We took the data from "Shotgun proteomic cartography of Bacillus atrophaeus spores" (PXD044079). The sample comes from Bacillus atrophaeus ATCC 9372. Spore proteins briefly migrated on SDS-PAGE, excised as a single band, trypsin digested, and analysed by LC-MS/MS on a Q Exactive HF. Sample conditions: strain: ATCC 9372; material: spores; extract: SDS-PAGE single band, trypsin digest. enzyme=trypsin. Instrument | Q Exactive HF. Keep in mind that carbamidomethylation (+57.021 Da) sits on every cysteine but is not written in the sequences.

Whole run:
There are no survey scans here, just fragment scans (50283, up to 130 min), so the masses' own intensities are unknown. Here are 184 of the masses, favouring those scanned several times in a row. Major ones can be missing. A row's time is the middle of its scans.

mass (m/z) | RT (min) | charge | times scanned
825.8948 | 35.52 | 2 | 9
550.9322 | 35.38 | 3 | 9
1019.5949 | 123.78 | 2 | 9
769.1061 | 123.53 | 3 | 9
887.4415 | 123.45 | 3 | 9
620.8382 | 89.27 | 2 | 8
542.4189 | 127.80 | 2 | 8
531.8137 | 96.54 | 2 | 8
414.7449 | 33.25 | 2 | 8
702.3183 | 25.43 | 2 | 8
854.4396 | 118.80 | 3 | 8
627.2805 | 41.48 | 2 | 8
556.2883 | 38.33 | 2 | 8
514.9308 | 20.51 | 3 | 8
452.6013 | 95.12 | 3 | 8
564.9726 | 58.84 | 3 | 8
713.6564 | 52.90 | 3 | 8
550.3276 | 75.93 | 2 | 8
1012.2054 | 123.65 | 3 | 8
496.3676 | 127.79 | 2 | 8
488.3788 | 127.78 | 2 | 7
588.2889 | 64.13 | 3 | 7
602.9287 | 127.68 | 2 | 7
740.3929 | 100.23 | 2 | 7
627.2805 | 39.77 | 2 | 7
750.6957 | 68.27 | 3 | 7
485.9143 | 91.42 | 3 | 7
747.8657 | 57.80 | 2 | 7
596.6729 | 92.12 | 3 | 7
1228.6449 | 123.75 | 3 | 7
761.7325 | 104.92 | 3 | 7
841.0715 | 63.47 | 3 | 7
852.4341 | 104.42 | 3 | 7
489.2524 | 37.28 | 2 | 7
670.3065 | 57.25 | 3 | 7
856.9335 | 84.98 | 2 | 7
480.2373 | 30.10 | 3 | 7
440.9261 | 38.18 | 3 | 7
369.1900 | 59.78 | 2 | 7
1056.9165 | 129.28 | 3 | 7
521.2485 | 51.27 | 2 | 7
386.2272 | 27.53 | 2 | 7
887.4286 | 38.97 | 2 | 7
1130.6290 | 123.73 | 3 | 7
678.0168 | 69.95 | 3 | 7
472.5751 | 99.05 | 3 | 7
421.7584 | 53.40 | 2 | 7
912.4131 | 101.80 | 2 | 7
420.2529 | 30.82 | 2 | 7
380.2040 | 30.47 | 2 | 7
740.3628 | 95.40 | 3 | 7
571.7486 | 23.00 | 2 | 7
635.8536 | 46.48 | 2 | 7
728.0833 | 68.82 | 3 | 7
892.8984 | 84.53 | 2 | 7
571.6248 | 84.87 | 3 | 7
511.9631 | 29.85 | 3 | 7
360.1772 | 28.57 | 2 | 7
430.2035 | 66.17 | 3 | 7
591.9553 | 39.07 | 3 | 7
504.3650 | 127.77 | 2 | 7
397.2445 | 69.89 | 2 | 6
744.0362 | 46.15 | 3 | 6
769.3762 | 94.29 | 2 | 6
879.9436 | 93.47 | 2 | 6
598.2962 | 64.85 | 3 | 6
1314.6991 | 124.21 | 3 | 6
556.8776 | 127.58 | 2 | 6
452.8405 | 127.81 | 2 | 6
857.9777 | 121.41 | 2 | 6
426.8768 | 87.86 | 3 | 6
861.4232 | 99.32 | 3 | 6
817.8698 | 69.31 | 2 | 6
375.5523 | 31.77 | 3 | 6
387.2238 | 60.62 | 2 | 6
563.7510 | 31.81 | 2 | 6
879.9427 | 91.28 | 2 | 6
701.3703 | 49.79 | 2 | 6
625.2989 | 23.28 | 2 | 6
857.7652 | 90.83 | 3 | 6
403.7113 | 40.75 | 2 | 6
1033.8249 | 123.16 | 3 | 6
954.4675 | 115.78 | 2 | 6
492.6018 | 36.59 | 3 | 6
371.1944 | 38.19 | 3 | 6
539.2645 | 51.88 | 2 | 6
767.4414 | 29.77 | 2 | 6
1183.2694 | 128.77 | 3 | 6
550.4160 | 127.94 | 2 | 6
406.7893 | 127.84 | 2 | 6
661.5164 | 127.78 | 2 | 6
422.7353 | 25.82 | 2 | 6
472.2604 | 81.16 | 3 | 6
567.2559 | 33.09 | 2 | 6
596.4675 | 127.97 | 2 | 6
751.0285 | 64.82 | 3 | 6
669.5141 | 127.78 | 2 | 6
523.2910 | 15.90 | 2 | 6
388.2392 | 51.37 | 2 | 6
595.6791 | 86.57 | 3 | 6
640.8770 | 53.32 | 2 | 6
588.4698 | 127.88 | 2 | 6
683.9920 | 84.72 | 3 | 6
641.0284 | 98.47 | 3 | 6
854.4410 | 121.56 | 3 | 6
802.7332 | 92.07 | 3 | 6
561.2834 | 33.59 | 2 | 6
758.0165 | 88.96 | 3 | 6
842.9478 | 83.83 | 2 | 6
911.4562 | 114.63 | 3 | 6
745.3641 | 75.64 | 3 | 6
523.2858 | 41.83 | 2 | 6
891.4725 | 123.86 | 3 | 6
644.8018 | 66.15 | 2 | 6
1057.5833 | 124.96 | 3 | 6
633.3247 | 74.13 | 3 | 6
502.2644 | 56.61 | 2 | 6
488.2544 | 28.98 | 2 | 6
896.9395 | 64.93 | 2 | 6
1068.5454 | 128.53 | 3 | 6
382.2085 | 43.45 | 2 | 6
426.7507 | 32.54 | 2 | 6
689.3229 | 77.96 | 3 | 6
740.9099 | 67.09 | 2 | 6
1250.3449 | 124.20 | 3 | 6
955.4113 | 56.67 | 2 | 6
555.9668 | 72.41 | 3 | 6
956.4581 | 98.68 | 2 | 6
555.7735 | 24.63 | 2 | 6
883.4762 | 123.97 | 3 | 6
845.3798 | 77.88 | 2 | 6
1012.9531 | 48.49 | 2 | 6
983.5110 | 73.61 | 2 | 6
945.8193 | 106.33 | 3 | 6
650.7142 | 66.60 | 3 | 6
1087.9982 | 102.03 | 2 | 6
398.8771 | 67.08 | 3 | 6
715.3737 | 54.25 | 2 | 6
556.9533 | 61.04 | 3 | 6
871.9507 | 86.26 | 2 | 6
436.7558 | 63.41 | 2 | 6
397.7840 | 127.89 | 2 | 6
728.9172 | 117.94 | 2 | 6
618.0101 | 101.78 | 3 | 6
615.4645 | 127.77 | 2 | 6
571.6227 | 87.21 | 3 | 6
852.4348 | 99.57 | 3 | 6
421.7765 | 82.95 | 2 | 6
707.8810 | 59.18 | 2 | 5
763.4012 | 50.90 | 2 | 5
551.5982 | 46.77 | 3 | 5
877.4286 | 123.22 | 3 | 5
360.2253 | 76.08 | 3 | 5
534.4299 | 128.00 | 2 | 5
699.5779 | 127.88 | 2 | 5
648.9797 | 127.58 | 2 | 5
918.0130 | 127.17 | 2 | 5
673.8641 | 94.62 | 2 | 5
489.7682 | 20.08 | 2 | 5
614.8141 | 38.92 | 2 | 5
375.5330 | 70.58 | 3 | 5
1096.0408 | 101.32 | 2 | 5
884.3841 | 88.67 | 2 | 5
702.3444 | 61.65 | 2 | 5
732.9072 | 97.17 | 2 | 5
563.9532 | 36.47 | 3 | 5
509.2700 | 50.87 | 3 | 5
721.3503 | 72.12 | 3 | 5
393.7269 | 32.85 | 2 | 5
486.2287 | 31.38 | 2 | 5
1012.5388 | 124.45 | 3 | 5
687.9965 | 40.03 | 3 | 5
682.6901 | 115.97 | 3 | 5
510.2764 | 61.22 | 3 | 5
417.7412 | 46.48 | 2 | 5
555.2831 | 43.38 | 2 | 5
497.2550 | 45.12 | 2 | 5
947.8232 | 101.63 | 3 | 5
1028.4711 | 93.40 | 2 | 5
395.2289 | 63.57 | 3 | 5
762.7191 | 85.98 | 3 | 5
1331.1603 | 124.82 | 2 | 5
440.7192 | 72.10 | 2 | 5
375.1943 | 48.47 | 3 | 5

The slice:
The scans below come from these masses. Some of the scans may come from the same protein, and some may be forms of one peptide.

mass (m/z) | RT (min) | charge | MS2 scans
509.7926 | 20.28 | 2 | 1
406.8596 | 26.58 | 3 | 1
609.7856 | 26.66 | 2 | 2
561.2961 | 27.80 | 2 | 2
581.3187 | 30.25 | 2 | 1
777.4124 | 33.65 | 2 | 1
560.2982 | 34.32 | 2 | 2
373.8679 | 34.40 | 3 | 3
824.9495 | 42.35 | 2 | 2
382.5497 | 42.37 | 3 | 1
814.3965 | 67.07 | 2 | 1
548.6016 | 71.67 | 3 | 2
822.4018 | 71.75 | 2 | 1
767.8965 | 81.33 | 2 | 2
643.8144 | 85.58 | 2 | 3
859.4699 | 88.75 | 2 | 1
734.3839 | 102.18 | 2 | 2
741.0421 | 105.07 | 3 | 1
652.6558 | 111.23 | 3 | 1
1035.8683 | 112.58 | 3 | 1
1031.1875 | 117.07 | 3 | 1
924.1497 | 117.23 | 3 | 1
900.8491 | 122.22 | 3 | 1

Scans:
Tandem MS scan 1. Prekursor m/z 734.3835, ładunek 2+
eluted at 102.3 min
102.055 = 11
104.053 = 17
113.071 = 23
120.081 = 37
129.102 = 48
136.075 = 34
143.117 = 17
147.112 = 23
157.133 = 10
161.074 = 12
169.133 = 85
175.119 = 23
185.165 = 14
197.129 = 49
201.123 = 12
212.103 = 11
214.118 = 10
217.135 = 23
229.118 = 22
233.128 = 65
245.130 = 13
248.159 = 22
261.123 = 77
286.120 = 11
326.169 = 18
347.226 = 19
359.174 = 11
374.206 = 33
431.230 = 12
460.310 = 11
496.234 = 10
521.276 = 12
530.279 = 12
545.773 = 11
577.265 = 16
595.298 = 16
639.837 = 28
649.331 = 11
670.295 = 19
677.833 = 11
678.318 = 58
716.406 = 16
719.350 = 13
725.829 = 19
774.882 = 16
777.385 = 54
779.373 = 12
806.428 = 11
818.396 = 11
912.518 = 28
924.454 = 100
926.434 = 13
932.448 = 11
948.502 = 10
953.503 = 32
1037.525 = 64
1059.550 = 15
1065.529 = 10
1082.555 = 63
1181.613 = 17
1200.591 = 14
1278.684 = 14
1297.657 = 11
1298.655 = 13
Fragment ions:
mz,ion
175.12,y1
577.27,y5
678.32,y6
777.39,y7
924.45,y8
1037.53,y9
1200.59,y10
1297.66,y11
649.33,y11++
431.23,b4
143.12,a2
374.21,IPY internal
521.28,PYLF internal
120.08,imm(F)
136.08,imm(Y)
1298.66,y11 13C
Candidate sequences:
1) GIPYLFVTNNSSR (secure)
From: Acid sugar phosphatase (BATR1942_13970, A0ABM5M0N2)

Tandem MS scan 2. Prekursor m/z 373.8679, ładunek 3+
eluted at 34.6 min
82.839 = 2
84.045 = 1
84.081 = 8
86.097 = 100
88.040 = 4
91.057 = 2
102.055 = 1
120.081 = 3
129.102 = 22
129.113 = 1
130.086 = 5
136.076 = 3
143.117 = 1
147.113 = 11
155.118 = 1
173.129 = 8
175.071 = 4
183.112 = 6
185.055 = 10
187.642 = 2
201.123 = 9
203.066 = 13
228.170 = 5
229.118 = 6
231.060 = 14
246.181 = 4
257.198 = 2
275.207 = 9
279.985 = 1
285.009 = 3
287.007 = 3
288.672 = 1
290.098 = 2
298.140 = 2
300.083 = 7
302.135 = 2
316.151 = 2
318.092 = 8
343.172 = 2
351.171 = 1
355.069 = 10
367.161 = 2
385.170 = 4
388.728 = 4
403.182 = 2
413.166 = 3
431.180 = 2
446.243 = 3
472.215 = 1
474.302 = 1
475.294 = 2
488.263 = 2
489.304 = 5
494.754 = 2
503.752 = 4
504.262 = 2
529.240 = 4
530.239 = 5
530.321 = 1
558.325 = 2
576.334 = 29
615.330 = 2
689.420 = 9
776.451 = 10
Fragment ions:
mz,ion
147.11,y1
275.21,y2
187.64,y3++
489.30,y4
576.33,y5
288.67,y5++
689.42,y6
776.45,y7
388.73,y7++
446.24,y8++
503.75,y9++
229.12,b2
431.18,b4
129.10,y1-H2O
130.09,y1-NH3
257.20,y2-H2O
558.33,y5-H2O
494.75,y9-H2O++
413.17,b4-H2O
201.12,a2
316.15,a3
403.18,a4
175.07,DS-CO internal
185.06,DS-H2O internal
203.07,DS internal
228.17,VK internal
231.06,DD internal
300.08,DDS-H2O internal
302.14,SDV internal
318.09,DDS internal
84.08,imm(K-NH3)
86.10,imm(L/I)
88.04,imm(D)
Candidate sequences:
1) IDDSISDVKK (secure)
From: Iron-siderophore ABC transporter (Binding lipoprotein) (BATR1942_20615, A0ABM5M4E2)

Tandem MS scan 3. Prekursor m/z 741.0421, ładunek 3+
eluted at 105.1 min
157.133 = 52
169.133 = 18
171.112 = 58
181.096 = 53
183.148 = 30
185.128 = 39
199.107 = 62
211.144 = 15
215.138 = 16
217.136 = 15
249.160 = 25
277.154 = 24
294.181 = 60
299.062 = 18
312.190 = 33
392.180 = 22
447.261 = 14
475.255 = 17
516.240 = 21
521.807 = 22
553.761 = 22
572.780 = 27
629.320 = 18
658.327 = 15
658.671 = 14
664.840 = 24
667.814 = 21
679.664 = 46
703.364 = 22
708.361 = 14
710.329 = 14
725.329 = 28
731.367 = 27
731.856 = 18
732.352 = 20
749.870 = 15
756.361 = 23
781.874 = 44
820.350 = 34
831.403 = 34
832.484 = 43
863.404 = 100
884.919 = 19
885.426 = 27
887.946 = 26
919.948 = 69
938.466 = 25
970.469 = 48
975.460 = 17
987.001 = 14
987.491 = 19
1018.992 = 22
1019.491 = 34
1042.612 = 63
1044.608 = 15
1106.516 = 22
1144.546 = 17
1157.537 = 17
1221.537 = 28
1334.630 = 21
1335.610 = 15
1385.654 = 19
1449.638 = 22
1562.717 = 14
Fragment ions:
mz,ion
294.18,y2
820.35,y6
1019.49,y8
1106.52,y9
553.76,y9++
1221.54,y10
1334.63,y11
667.81,y11++
1449.64,y12
725.33,y12++
1562.72,y13
781.87,y13++
863.40,y14++
919.95,y15++
970.47,y16++
1018.99,y17++
679.66,y17+++
185.13,b2
277.15,y2-NH3
1157.54,y10-CH4SO
1385.65,y12-CH4SO
749.87,y13-CH4SO++
831.40,y14-CH4SO++
887.95,y15-CH4SO++
938.47,y16-CH4SO++
987.00,y17-CH4SO++
157.13,a2
312.19,PTI internal
392.18,YLD internal
475.26,PTIY internal
703.36,PTIYLD internal
Candidate sequences:
1) IAPTIYLDIDSAKYM(+15.99)ESFK (secure)
From: Iron-siderophore ABC transporter (Binding lipoprotein) (BATR1942_20615, A0ABM5M4E2)

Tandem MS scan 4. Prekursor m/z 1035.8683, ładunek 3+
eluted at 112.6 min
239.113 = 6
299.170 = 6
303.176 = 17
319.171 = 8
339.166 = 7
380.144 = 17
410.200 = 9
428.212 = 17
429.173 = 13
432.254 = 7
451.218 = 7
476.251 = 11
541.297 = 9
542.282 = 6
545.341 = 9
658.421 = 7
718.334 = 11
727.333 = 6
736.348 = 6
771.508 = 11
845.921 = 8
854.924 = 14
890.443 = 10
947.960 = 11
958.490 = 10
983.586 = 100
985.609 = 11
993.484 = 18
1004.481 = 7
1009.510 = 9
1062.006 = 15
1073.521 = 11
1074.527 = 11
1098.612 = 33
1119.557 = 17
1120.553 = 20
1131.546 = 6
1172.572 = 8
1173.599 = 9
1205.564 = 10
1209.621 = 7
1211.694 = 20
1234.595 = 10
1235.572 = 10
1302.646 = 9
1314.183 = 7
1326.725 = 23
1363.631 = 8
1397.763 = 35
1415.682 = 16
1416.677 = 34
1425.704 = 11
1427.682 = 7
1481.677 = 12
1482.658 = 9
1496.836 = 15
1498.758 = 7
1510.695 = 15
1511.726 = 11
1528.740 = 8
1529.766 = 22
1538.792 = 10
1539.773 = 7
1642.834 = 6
Fragment ions:
mz,ion
319.17,y3
432.25,y4
545.34,y5
658.42,y6
771.51,y7
983.59,y9
1098.61,y10
1211.69,y11
1326.73,y12
1397.76,y13
1496.84,y14
1314.18,y24++
380.14,b3
736.35,b7
993.48,b9
1205.56,b11
1481.68,b13
854.92,b15++
890.44,b16++
947.96,b17++
1062.01,b19++
541.30,y10-NH3++
718.33,b7-H2O
1073.52,b10-NH3
845.92,b15-H2O++
1074.53,b10-NH3 13C
Candidate sequences:
1) YTDVGSLKEPDFEKVADLDPDLIIISGR (secure)
From: Iron-siderophore ABC transporter (Binding lipoprotein) (BATR1942_20615, A0ABM5M4E2)

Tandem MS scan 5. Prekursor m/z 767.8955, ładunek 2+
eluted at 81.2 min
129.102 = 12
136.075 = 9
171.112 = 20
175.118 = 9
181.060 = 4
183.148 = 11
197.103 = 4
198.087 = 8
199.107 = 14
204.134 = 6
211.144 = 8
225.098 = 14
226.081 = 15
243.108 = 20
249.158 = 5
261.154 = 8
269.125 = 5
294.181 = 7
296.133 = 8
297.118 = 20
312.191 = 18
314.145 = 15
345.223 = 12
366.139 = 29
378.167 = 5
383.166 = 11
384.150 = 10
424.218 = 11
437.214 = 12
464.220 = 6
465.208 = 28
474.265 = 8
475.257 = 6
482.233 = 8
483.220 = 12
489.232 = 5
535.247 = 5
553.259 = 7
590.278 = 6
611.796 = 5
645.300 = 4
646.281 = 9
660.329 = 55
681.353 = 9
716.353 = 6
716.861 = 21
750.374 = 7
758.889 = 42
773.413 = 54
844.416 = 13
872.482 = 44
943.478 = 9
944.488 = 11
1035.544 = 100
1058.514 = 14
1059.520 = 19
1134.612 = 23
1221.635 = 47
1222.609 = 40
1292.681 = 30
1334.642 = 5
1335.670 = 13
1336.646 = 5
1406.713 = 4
Fragment ions:
mz,ion
175.12,y1
345.22,y3
474.27,y4
660.33,y6
773.41,y7
872.48,y8
1035.54,y9
1134.61,y10
1221.64,y11
1292.68,y12
1406.71,y13
243.11,b2
314.15,b3
225.10,b2-H2O
226.08,b2-NH3
296.13,b3-H2O
297.12,b3-NH3
383.17,b4-H2O
384.15,b4-NH3
482.23,b5-H2O
483.22,b5-NH3
645.30,b6-H2O
646.28,b6-NH3
758.89,precursor-H2O++
171.11,IG internal
136.08,imm(Y)
Candidate sequences:
1) QNASVYVIGEEGIR (secure)
From: Acid sugar phosphatase (BATR1942_13970, A0ABM5M0N2)
Another precursor seems to contribute: TPLYDVYKEYGGK [z=2] - b2 199.11, y2 204.13, y3 261.15, b3 312.19, y4 424.22, b4 475.26, y5 553.26, b5 590.28, y6 681.35, y7 844.42, y9 1058.51

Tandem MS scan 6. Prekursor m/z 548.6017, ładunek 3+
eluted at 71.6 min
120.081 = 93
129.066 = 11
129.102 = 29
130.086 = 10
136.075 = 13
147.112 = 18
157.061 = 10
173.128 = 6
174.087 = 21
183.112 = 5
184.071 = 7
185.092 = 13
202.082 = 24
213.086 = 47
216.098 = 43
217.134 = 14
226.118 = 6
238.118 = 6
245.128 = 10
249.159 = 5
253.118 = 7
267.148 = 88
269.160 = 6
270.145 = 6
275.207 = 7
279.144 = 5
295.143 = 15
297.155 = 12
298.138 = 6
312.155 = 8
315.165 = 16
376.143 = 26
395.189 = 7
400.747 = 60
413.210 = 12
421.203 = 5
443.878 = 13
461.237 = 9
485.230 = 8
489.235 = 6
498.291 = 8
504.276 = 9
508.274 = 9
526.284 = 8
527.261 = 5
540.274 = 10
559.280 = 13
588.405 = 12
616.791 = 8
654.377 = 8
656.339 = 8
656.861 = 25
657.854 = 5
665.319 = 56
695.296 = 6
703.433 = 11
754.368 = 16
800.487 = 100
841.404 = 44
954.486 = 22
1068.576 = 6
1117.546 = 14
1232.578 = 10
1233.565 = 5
Fragment ions:
mz,ion
147.11,y1
504.28,y4
754.37,y6
841.40,y7
421.20,y7++
954.49,y8
1117.55,y9
559.28,y9++
1232.58,y10
616.79,y10++
665.32,y11++
443.88,y11+++
202.08,b2
315.17,b3
129.10,y1-H2O
130.09,y1-NH3
184.07,b2-H2O
297.16,b3-H2O
298.14,b3-NH3
395.19,b4-NH3
174.09,a2
489.24,LPDY internal
136.08,imm(Y)
Candidate sequences:
1) NSLPDYLSSYKNDK (secure)
From: Iron-siderophore ABC transporter (Binding lipoprotein) (BATR1942_20615, A0ABM5M4E2)

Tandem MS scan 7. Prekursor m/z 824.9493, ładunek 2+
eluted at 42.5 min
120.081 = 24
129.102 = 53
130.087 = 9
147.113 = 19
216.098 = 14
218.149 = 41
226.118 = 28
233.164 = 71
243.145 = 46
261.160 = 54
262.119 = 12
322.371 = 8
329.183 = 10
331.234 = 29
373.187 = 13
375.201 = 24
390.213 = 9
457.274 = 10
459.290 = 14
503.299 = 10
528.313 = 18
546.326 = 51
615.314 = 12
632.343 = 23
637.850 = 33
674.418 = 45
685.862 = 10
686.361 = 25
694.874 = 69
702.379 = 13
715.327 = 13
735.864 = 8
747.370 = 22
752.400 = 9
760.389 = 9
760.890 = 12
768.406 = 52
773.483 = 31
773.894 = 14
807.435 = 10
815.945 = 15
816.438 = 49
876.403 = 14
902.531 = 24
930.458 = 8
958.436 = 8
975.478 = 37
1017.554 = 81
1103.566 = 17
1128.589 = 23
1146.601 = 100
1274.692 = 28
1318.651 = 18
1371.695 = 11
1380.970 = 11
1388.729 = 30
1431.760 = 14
Fragment ions:
mz,ion
147.11,y1
218.15,y2
331.23,y3
459.29,y4
546.33,y5
674.42,y6
773.48,y7
902.53,y8
1017.55,y9
1146.60,y10
1274.69,y11
637.85,y11++
1388.73,y12
694.87,y12++
768.41,y13++
261.16,b2
375.20,b3
503.30,b4
632.34,b5
747.37,b6
876.40,b7
975.48,b8
1103.57,b9
1318.65,b11
1431.76,b12
129.10,y1-H2O
130.09,y1-NH3
528.31,y5-H2O
1128.59,y10-H2O
1371.70,y12-NH3
685.86,y12-H2O++
686.36,y12-NH3++
243.15,b2-H2O
615.31,b5-NH3
958.44,b8-NH3
233.16,a2
815.95,precursor-H2O++
816.44,precursor-NH3++
216.10,SQ internal
262.12,FN internal
329.18,SQL internal
390.21,FNK internal
457.27,KSQL internal
120.08,imm(F)
Candidate sequences:
1) IFNKEDEVKSQLAK (secure)
From: Iron-siderophore ABC transporter (Binding lipoprotein) (BATR1942_20615, A0ABM5M4E2)

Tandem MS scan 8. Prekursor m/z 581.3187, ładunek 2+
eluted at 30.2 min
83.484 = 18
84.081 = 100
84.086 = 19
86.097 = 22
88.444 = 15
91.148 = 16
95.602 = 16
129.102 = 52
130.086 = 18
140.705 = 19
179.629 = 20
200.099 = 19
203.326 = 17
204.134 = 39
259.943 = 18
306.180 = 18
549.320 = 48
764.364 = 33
Fragment ions:
mz,ion
204.13,y2
764.36,y7
129.10,y1-H2O
130.09,y1-NH3
549.32,precursor-CH4SO++
84.08,imm(K-NH3)
86.10,imm(L/I)
Candidate sequences:
1) KGLVIM(+15.99)ANDGK (uncertain)
From: Iron-siderophore ABC transporter (Binding lipoprotein) (BATR1942_20615, A0ABM5M4E2), if the peptide is right

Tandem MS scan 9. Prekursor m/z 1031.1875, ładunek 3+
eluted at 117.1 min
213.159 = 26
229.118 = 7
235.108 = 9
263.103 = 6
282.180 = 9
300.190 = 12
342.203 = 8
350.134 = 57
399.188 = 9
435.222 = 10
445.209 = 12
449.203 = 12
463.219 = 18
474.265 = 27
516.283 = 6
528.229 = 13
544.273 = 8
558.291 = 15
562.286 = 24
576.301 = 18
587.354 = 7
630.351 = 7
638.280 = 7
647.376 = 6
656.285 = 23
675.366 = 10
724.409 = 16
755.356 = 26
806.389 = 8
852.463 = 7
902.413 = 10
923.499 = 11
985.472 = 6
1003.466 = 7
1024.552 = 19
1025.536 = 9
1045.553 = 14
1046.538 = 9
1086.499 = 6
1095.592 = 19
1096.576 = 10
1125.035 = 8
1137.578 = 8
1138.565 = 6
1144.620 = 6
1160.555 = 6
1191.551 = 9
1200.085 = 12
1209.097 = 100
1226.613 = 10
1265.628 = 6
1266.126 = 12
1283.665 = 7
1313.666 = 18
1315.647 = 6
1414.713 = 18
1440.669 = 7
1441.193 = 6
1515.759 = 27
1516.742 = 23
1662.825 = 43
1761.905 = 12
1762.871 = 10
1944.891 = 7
Fragment ions:
mz,ion
474.27,y4
587.35,y5
724.41,y6
852.46,y7
923.50,y8
1024.55,y9
1095.59,y10
1226.61,y11
1313.67,y12
1414.71,y13
1515.76,y14
1662.83,y15
1761.91,y16
1125.04,y20++
1160.56,y21++
1209.10,y22++
1265.63,y23++
213.16,b2
300.19,b3
562.29,b5
675.37,b6
1200.09,y22-H2O++
282.18,b3-H2O
544.27,b5-H2O
647.38,a6
229.12,DI internal
235.11,SF internal
263.10,FD internal
350.13,SFD internal
399.19,PATE internal
449.20,VSFD internal
463.22,SFDI internal
528.23,PATEE internal
656.29,PATEEQ internal
1266.13,y23++ 13C
Candidate sequences:
1) LVSFDIPATEEQVFTTSMATAQHIAQQK (secure)
From: Acid sugar phosphatase (BATR1942_13970, A0ABM5M0N2)

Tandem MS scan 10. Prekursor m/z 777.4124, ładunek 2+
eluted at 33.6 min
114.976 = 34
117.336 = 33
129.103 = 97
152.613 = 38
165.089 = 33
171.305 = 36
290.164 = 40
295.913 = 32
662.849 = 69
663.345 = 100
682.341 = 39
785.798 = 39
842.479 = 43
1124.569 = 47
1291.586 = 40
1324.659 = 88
Fragment ions:
mz,ion
682.34,y5
1324.66,y11
662.85,y11++
663.35,y11++ 13C
Candidate sequences:
1) TKAETELVKESYR (uncertain)
From: Septation ring formation regulator EzrA (ezrA, A0ABN3ZBP9), if the peptide is right

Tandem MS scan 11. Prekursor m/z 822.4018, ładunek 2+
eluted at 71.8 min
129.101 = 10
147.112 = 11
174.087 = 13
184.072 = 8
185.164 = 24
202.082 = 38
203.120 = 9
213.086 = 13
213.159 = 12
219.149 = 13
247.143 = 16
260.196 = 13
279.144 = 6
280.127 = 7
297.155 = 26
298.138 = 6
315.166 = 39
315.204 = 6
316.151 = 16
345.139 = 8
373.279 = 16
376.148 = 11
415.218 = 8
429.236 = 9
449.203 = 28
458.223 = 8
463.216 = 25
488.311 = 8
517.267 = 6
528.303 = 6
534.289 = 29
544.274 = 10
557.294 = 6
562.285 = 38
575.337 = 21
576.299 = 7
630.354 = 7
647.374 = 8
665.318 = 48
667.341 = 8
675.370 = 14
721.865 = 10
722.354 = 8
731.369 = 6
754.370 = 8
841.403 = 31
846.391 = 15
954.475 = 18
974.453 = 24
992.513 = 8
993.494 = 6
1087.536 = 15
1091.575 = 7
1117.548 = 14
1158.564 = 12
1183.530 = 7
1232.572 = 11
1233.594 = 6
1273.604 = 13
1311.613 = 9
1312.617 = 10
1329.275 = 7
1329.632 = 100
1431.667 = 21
The same neutral mass as scan 6, in a different charge state and at about the same time. Shared peaks include that scan's b2, b3, y1, y6, y7, y9, y10 and y11++.
Fragment ions:
mz,ion
147.11,y1
667.34,y5
754.37,y6
841.40,y7
1117.55,y9
1232.57,y10
1329.63,y11
665.32,y11++
721.87,y12++
202.08,b2
315.17,b3
129.10,y1-H2O
1311.61,y11-H2O
184.07,b2-H2O
297.16,b3-H2O
298.14,b3-NH3
174.09,a2
213.09,PD internal
376.15,PDY internal
1312.62,y11-H2O 13C
Candidate sequences:
1) NSLPDYLSSYKNDK (secure)
From: Iron-siderophore ABC transporter (Binding lipoprotein) (BATR1942_20615, A0ABM5M4E2)

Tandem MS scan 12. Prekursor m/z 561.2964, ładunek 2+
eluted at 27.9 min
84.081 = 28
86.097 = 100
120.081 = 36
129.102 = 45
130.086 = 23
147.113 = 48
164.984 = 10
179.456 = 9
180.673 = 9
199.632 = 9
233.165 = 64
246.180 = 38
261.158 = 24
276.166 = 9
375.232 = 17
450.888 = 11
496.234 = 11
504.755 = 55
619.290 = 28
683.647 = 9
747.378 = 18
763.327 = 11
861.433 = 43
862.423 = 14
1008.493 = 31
Against scan 7, the neutral mass is about 527.31 Da lighter. Shared peaks include that scan's b2, b6 and y1. Moved by the same mass, divided by the ion's charge: scan 7's y7 to 246.18 (y2 here), y10 to 619.29 (y5 here), y12 to 861.43 (y7 here), y13++ to 504.76 (y8++ here).
Fragment ions:
mz,ion
147.11,y1
246.18,y2
619.29,y5
861.43,y7
1008.49,y8
504.76,y8++
261.16,b2
747.38,b6
129.10,y1-H2O
130.09,y1-NH3
496.23,y8-NH3++
233.17,a2
84.08,imm(K-NH3)
86.10,imm(L/I)
120.08,imm(F)
Candidate sequences:
1) IFNKEDEVK (secure)
From: Iron-siderophore ABC transporter (Binding lipoprotein) (BATR1942_20615, A0ABM5M4E2)

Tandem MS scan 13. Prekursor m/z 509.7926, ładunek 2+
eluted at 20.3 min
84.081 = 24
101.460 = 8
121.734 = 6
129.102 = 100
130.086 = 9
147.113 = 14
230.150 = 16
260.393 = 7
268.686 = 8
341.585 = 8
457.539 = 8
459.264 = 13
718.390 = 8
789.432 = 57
Fragment ions:
mz,ion
147.11,y1
718.39,y6
789.43,y7
459.26,y8++
230.15,b2
129.10,y1-H2O
130.09,y1-NH3
84.08,imm(K-NH3)
Candidate sequences:
1) TKAETELVK (secure)
From: Septation ring formation regulator EzrA (ezrA, A0ABN3ZBP9)

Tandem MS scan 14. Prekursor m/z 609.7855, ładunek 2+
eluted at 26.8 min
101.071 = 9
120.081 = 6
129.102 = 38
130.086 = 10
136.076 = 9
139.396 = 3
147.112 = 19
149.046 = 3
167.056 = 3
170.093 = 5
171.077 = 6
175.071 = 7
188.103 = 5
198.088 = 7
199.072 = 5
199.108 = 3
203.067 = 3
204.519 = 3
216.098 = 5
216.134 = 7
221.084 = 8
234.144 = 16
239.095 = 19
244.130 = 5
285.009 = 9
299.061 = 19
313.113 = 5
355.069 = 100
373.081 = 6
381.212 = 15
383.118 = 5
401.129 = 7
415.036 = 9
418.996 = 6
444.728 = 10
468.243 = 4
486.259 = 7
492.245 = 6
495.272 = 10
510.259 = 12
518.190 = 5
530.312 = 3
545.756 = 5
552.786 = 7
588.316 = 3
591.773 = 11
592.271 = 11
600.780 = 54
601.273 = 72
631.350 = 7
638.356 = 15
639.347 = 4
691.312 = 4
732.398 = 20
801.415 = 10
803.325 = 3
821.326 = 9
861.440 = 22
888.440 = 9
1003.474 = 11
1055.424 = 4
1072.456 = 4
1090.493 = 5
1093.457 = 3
Fragment ions:
mz,ion
147.11,y1
234.14,y2
381.21,y3
510.26,y4
638.36,y5
801.42,y6
888.44,y7
444.73,y7++
1003.47,y8
1090.49,y9
545.76,y9++
216.10,b2
1072.46,b9
129.10,y1-H2O
130.09,y1-NH3
216.13,y2-H2O
492.25,y4-H2O
198.09,b2-H2O
199.07,b2-NH3
313.11,b3-H2O
401.13,b4-NH3
691.31,b6-H2O
821.33,b7-NH3
1055.42,b9-NH3
101.07,a1
188.10,a2
600.78,precursor-H2O++
601.27,precursor-NH3++
175.07,SD-CO internal
203.07,SD internal
120.08,imm(F)
136.08,imm(Y)
Candidate sequences:
1) QSDSYKEFSK (secure)
From: Iron-siderophore ABC transporter (Binding lipoprotein) (BATR1942_20615, A0ABM5M4E2)
Another precursor seems to contribute: IDKETTANIGR [z=2] - b4 486.26, y6 631.35, y7 732.40, y8 861.44

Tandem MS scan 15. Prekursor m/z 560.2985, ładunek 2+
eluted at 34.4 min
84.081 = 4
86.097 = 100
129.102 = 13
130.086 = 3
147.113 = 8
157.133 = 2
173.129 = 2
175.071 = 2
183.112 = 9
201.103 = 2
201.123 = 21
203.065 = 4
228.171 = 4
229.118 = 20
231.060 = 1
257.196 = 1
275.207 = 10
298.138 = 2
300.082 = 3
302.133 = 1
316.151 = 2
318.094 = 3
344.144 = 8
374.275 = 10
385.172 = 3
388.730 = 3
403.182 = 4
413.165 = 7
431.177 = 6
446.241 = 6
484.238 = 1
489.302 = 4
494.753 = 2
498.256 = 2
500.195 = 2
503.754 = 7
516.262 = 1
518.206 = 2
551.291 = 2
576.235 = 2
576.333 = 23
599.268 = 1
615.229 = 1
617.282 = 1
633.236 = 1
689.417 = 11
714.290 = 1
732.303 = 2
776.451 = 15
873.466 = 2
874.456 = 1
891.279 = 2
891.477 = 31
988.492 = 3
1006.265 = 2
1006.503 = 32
Same neutral mass as scan 2, in a different charge state and at about the same time. Recurring here: that scan's y2, y4, y5, y6, y7, y7++, y8++ and y9++.
Fragment ions:
mz,ion
147.11,y1
275.21,y2
374.28,y3
489.30,y4
576.33,y5
689.42,y6
776.45,y7
388.73,y7++
891.48,y8
446.24,y8++
1006.50,y9
503.75,y9++
229.12,b2
344.14,b3
431.18,b4
129.10,y1-H2O
130.09,y1-NH3
257.20,y2-H2O
873.47,y8-H2O
874.46,y8-NH3
988.49,y9-H2O
494.75,y9-H2O++
413.17,b4-H2O
201.12,a2
316.15,a3
403.18,a4
551.29,precursor-H2O++
175.07,DS-CO internal
203.07,DS internal
228.17,VK internal
231.06,DD internal
300.08,DDS-H2O internal
302.13,SDV internal
318.09,DDS internal
84.08,imm(K-NH3)
86.10,imm(L/I)
Candidate sequences:
1) IDDSISDVKK (secure)
From: Iron-siderophore ABC transporter (Binding lipoprotein) (BATR1942_20615, A0ABM5M4E2)

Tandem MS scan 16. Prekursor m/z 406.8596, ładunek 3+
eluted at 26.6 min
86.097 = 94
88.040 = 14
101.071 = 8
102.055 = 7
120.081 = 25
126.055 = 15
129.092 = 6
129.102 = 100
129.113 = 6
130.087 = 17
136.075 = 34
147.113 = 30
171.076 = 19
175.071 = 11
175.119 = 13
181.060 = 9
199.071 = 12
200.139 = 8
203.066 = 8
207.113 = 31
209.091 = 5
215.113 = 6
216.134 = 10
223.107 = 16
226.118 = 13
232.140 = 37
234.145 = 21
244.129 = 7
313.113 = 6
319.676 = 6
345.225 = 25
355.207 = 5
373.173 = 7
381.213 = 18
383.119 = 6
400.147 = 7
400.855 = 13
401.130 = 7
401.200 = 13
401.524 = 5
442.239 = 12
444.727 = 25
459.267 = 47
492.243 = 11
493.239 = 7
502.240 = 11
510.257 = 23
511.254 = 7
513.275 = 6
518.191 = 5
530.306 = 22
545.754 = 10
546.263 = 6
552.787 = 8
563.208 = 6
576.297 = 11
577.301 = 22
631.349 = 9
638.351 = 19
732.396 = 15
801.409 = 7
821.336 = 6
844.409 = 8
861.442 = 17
The same neutral mass as scan 14, in a different charge state and at about the same time. Recurring here: that scan's y1, y2, y3, y4, y5, y6, y7++ and y9++.
Fragment ions:
mz,ion
147.11,y1
234.15,y2
381.21,y3
510.26,y4
638.35,y5
319.68,y5++
801.41,y6
444.73,y7++
502.24,y8++
545.75,y9++
129.10,y1-H2O
130.09,y1-NH3
216.13,y2-H2O
492.24,y4-H2O
199.07,b2-NH3
313.11,b3-H2O
400.15,b4-H2O
401.13,b4-NH3
563.21,b5-H2O
821.34,b7-NH3
101.07,a1
400.86,precursor-H2O+++
88.04,imm(D)
102.06,imm(E)
120.08,imm(F)
136.08,imm(Y)
Candidate sequences:
1) QSDSYKEFSK (secure)
From: Iron-siderophore ABC transporter (Binding lipoprotein) (BATR1942_20615, A0ABM5M4E2)
Another precursor seems to contribute: IDKETTANIGR [z=3] - y1 175.12, y2 232.14, y3 345.23, y4 459.27, y5 530.31, y6 631.35, y7 732.40, y8 861.44

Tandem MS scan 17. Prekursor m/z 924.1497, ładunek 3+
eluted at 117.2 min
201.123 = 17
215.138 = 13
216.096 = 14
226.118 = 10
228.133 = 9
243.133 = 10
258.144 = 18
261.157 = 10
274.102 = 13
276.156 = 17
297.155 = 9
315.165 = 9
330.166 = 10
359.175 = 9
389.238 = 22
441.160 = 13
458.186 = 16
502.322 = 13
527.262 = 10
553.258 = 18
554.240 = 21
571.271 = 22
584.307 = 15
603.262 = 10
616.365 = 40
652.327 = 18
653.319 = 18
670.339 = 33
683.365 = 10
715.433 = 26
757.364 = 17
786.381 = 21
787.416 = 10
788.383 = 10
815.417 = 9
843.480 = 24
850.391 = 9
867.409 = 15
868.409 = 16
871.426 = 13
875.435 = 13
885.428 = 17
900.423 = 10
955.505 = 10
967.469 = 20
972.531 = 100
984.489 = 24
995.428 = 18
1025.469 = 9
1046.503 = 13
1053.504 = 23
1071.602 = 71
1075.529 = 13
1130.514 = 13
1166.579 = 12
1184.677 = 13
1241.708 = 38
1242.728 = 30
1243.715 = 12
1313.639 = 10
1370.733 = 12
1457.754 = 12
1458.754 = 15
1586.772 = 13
Fragment ions:
mz,ion
276.16,y2
389.24,y3
502.32,y4
616.37,y5
715.43,y6
843.48,y7
972.53,y8
1071.60,y9
1184.68,y10
1241.71,y11
1370.73,y12
458.19,b4
571.27,b5
670.34,b6
757.36,b7
885.43,b8
984.49,b9
1313.64,b12
258.14,y2-H2O
955.51,y8-NH3
441.16,b4-NH3
553.26,b5-H2O
554.24,b5-NH3
652.33,b6-H2O
653.32,b6-NH3
867.41,b8-H2O
868.41,b8-NH3
967.47,b9-NH3
1053.50,b10-H2O
201.12,SL internal
215.14,EI-CO internal
216.10,SQ internal
228.13,QV internal
243.13,EI internal
274.10,SEG internal
297.16,VSQ-H2O internal
315.17,VSQ internal
330.17,SLE internal
Candidate sequences:
1) QAEEIVSQVSLESEGLVEQVNLIEK (secure)
From: Septation ring formation regulator EzrA (ezrA, A0ABN3ZBP9)

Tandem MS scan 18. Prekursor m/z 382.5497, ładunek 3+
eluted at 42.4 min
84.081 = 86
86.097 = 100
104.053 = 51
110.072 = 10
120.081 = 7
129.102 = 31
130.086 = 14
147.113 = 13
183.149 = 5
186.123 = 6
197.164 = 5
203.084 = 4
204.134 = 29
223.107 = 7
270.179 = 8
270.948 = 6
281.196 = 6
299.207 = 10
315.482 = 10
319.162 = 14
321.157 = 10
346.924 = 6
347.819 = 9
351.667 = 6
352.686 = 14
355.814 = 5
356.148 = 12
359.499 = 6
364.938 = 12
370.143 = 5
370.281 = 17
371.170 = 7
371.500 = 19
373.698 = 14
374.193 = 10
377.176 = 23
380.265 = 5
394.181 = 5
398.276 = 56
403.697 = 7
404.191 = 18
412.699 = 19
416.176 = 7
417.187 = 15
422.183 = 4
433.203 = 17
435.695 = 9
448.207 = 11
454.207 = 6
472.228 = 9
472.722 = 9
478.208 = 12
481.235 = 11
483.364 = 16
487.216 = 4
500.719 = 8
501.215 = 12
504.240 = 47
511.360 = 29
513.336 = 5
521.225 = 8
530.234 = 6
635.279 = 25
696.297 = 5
Fragment ions:
mz,ion
147.11,y1
204.13,y2
319.16,y3
433.20,y4
504.24,y5
635.28,y6
186.12,b2
299.21,b3
398.28,b4
511.36,b5
129.10,y1-H2O
130.09,y1-NH3
416.18,y4-NH3
487.22,y5-NH3
281.20,b3-H2O
380.27,b4-H2O
370.28,a4
483.36,a5
203.08,MA internal
270.18,GLV internal
84.08,imm(K-NH3)
86.10,imm(L/I)
104.05,imm(M)
Candidate sequences:
1) KGLVIMANDGK (secure)
From: Iron-siderophore ABC transporter (Binding lipoprotein) (BATR1942_20615, A0ABM5M4E2)

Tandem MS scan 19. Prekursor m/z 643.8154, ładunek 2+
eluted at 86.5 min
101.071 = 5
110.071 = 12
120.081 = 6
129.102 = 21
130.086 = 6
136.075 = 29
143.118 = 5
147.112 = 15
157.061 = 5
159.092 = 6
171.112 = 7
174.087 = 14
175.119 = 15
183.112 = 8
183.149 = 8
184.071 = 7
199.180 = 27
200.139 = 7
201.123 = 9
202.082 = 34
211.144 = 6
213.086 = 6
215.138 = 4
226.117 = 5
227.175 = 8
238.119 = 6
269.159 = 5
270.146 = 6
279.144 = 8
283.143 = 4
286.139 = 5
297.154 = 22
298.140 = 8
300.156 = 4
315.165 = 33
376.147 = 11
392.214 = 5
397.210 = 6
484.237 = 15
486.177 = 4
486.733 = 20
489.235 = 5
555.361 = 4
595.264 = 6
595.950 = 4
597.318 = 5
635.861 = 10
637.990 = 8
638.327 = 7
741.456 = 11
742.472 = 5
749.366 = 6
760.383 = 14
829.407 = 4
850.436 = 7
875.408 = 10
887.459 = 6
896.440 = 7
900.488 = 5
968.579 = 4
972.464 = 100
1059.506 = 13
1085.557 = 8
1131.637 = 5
Relative to scan 6, the neutral mass is about 357.17 Da lighter. Recurring here: that scan's b2, b3 and y1. Moved by the same mass: scan 6's y6 to 397.21 (y3 here), y7 to 484.24 (y4 here), y8 to 597.32 (y5 here), y9 to 760.38 (y6 here), y10 to 875.41 (y7 here).
Fragment ions:
mz,ion
147.11,y1
397.21,y3
484.24,y4
597.32,y5
760.38,y6
875.41,y7
972.46,y8
486.73,y8++
1085.56,y9
202.08,b2
315.17,b3
129.10,y1-H2O
130.09,y1-NH3
184.07,b2-H2O
297.15,b3-H2O
298.14,b3-NH3
174.09,a2
183.11,SL-H2O internal
183.15,LP-CO internal
201.12,SL internal
211.14,LP internal
213.09,PD internal
376.15,PDY internal
489.24,LPDY internal
136.08,imm(Y)
Candidate sequences:
1) NSLPDYLSSYK (secure)
From: Iron-siderophore ABC transporter (Binding lipoprotein) (BATR1942_20615, A0ABM5M4E2)

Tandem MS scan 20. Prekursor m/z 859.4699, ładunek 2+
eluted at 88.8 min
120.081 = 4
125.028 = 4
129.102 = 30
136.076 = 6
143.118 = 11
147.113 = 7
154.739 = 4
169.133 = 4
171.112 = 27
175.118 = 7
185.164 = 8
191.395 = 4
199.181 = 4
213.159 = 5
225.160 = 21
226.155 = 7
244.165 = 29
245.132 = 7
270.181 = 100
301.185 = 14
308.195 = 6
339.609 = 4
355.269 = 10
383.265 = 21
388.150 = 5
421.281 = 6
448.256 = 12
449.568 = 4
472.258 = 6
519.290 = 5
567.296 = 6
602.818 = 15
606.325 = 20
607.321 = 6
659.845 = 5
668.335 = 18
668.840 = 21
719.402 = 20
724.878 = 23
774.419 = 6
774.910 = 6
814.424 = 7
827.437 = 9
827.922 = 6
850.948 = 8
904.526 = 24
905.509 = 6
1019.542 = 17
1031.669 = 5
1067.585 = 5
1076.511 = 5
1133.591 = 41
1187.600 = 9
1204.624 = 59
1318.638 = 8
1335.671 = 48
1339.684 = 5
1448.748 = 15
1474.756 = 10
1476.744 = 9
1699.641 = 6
Fragment ions:
mz,ion
147.11,y1
244.17,y2
301.19,y3
448.26,y4
519.29,y5
606.33,y6
719.40,y7
904.53,y9
1019.54,y10
1133.59,y11
567.30,y11++
1204.62,y12
602.82,y12++
1335.67,y13
668.34,y13++
1448.75,y14
724.88,y14++
774.42,y15++
171.11,b2
270.18,b3
383.27,b4
814.42,b8
1474.76,b15
129.10,y1-H2O
226.16,y2-H2O
1187.60,y12-NH3
1318.64,y13-NH3
143.12,a2
355.27,a4
850.95,precursor-NH3++
185.16,LV-CO internal
213.16,LV internal
245.13,IM internal
120.08,imm(F)
668.84,y13++ 13C
Candidate sequences:
1) GLVIMANDGKISAFGPK (secure)
From: Iron-siderophore ABC transporter (Binding lipoprotein) (BATR1942_20615, A0ABM5M4E2)

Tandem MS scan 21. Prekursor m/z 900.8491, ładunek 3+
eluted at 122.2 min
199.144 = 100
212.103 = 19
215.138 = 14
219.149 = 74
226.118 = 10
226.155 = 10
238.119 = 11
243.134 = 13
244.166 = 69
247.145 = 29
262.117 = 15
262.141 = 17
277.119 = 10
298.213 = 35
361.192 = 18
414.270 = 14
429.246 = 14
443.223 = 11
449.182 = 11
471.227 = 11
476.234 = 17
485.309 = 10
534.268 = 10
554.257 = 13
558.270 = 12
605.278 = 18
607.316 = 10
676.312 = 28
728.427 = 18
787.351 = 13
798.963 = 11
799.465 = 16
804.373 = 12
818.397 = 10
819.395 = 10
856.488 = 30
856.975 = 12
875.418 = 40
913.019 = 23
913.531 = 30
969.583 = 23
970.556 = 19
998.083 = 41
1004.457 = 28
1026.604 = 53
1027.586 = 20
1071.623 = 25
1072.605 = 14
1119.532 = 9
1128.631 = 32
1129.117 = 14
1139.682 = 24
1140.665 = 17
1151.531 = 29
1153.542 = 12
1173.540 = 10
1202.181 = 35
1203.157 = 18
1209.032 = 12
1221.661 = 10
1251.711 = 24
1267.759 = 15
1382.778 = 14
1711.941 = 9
Fragment ions:
mz,ion
244.17,y2
414.27,y4
485.31,y5
728.43,y8
856.49,y9
969.58,y10
1026.60,y11
1139.68,y12
1267.76,y13
1382.78,y14
798.96,y16++
1711.94,y17
913.02,y18++
998.08,y20++
1071.62,y21++
1128.63,y22++
1202.18,y23++
1251.71,y24++
199.14,b2
298.21,b3
226.16,y2-H2O
215.14,TL internal
219.15,VF-CO internal
247.15,VF internal
262.12,FN internal
799.47,y16++ 13C
Candidate sequences:
1) VVVFNFGILDTLDKLGLQGSVAGLPK (secure)
From: Iron-siderophore ABC transporter (Binding lipoprotein) (BATR1942_20615, A0ABM5M4E2)

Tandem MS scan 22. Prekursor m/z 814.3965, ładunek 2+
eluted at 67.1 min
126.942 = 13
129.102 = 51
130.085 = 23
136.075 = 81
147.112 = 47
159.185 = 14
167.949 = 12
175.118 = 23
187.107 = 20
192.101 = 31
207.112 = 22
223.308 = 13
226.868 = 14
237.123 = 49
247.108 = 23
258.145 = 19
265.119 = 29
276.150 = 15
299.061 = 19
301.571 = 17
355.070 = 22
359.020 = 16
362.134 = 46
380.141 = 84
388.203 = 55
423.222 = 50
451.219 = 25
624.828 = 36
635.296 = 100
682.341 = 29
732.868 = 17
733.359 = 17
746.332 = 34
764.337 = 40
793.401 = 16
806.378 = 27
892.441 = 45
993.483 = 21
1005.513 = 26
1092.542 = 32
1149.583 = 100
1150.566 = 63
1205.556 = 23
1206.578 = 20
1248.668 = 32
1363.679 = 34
Against scan 4, the neutral mass is about 1477.80 Da lighter. Shared peaks include scan 4's b3, b9 and b11.
Fragment ions:
mz,ion
147.11,y1
276.15,y2
423.22,y3
635.30,y5
764.34,y6
892.44,y7
1005.51,y8
1092.54,y9
1149.58,y10
1248.67,y11
624.83,y11++
1363.68,y12
682.34,y12++
732.87,y13++
265.12,b2
380.14,b3
993.48,b9
1205.56,b11
129.10,y1-H2O
130.09,y1-NH3
258.15,y2-H2O
746.33,y6-H2O
247.11,b2-H2O
362.13,b3-H2O
237.12,a2
136.08,imm(Y)
Candidate sequences:
1) YTDVGSLKEPDFEK (secure)
From: Iron-siderophore ABC transporter (Binding lipoprotein) (BATR1942_20615, A0ABM5M4E2)

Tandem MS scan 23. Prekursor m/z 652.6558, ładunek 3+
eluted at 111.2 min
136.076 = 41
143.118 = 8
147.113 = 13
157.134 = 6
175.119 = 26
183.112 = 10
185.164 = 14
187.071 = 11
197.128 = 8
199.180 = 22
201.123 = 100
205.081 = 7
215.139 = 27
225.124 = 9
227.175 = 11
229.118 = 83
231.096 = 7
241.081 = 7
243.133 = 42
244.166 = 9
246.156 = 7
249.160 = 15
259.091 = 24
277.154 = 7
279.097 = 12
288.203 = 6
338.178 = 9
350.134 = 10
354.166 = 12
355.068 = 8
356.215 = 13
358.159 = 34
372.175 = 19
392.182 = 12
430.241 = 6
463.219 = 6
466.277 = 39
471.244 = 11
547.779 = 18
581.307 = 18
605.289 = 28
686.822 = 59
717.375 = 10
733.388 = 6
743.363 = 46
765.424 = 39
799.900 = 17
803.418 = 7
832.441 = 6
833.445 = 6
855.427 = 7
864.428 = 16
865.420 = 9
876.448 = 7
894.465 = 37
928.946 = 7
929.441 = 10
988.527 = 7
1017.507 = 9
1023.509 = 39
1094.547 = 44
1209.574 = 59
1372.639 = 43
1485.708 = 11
Fragment ions:
mz,ion
175.12,y1
338.18,y2
466.28,y3
581.31,y4
765.42,y6
894.47,y7
1023.51,y8
1094.55,y9
547.78,y9++
1209.57,y10
605.29,y10++
1372.64,y11
686.82,y11++
1485.71,y12
743.36,y12++
799.90,y13++
864.43,y14++
928.95,y15++
229.12,b2
358.16,b3
471.24,b4
876.45,y7-H2O
855.43,y14-H2O++
201.12,a2
187.07,DA internal
199.18,LL-CO internal
215.14,EL-CO internal
225.12,EL-H2O internal
227.18,LL internal
231.10,EE-CO internal
241.08,EE-H2O internal
243.13,EL internal
249.16,LY-CO internal
259.09,EE internal
277.15,LY internal
279.10,YD internal
350.13,YDA internal
354.17,EEL-H2O internal
356.22,ELL internal
372.18,EEL internal
392.18,LYD internal
463.22,LYDA internal
136.08,imm(Y)
929.44,y15++ 13C
Candidate sequences:
1) VEELLYDAEELADKYR (secure)
From: Septation ring formation regulator EzrA (ezrA, A0ABN3ZBP9)

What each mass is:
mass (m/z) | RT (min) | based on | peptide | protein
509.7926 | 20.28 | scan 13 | TKAETELVK | ezrA
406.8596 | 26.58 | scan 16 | QSDSYKEFSK | Iron-siderophore ABC transporter (Binding lipoprotein) (A0ABM5M4E2)
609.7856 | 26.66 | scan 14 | QSDSYKEFSK | Iron-siderophore ABC transporter (Binding lipoprotein) (A0ABM5M4E2)
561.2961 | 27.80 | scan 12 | IFNKEDEVK | Iron-siderophore ABC transporter (Binding lipoprotein) (A0ABM5M4E2)
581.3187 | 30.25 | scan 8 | KGLVIM(+15.99)ANDGK (uncertain) | Iron-siderophore ABC transporter (Binding lipoprotein) (A0ABM5M4E2), if the peptide is right
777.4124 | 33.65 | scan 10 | TKAETELVKESYR (uncertain) | ezrA, if the peptide is right
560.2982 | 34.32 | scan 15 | IDDSISDVKK | Iron-siderophore ABC transporter (Binding lipoprotein) (A0ABM5M4E2)
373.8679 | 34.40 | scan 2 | IDDSISDVKK | Iron-siderophore ABC transporter (Binding lipoprotein) (A0ABM5M4E2)
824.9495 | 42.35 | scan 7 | IFNKEDEVKSQLAK | Iron-siderophore ABC transporter (Binding lipoprotein) (A0ABM5M4E2)
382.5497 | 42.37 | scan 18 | KGLVIMANDGK | Iron-siderophore ABC transporter (Binding lipoprotein) (A0ABM5M4E2)
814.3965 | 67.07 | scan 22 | YTDVGSLKEPDFEK | Iron-siderophore ABC transporter (Binding lipoprotein) (A0ABM5M4E2)
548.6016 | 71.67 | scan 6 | NSLPDYLSSYKNDK | Iron-siderophore ABC transporter (Binding lipoprotein) (A0ABM5M4E2)
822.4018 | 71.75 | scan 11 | NSLPDYLSSYKNDK | Iron-siderophore ABC transporter (Binding lipoprotein) (A0ABM5M4E2)
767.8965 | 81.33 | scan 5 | QNASVYVIGEEGIR | Acid sugar phosphatase (A0ABM5M0N2)
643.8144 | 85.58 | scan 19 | NSLPDYLSSYK | Iron-siderophore ABC transporter (Binding lipoprotein) (A0ABM5M4E2)
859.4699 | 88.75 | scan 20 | GLVIMANDGKISAFGPK | Iron-siderophore ABC transporter (Binding lipoprotein) (A0ABM5M4E2)
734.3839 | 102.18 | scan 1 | GIPYLFVTNNSSR | Acid sugar phosphatase (A0ABM5M0N2)
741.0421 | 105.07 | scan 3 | IAPTIYLDIDSAKYM(+15.99)ESFK | Iron-siderophore ABC transporter (Binding lipoprotein) (A0ABM5M4E2)
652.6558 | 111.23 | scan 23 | VEELLYDAEELADKYR | ezrA
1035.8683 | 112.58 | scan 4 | YTDVGSLKEPDFEKVADLDPDLIIISGR | Iron-siderophore ABC transporter (Binding lipoprotein) (A0ABM5M4E2)
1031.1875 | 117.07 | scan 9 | LVSFDIPATEEQVFTTSMATAQHIAQQK | Acid sugar phosphatase (A0ABM5M0N2)
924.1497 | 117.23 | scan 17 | QAEEIVSQVSLESEGLVEQVNLIEK | ezrA
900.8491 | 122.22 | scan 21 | VVVFNFGILDTLDKLGLQGSVAGLPK | Iron-siderophore ABC transporter (Binding lipoprotein) (A0ABM5M4E2)

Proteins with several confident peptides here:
- Scans 1, 5 and 9: 3 peptides of Acid sugar phosphatase (BATR1942_13970, A0ABM5M0N2). These scans cover residues 36-48 and 57-98 of its 256 residues.
- Scans 2, 3, 4, 6, 7, 11, 12, 14, 15, 16, 18, 19, 20, 21 and 22: 12 peptides of Iron-siderophore ABC transporter (Binding lipoprotein) (BATR1942_20615, A0ABM5M4E2). These scans cover residues 57-153, 162-185 and 193-210 of its 317 residues. Scan 8 may belong here too.
- Scans 13, 17 and 23: 3 peptides of Septation ring formation regulator EzrA (ezrA, A0ABN3ZBP9). These scans cover residues 82-97, 328-336 and 479-503 of its 567 residues. Scan 10 may belong here too.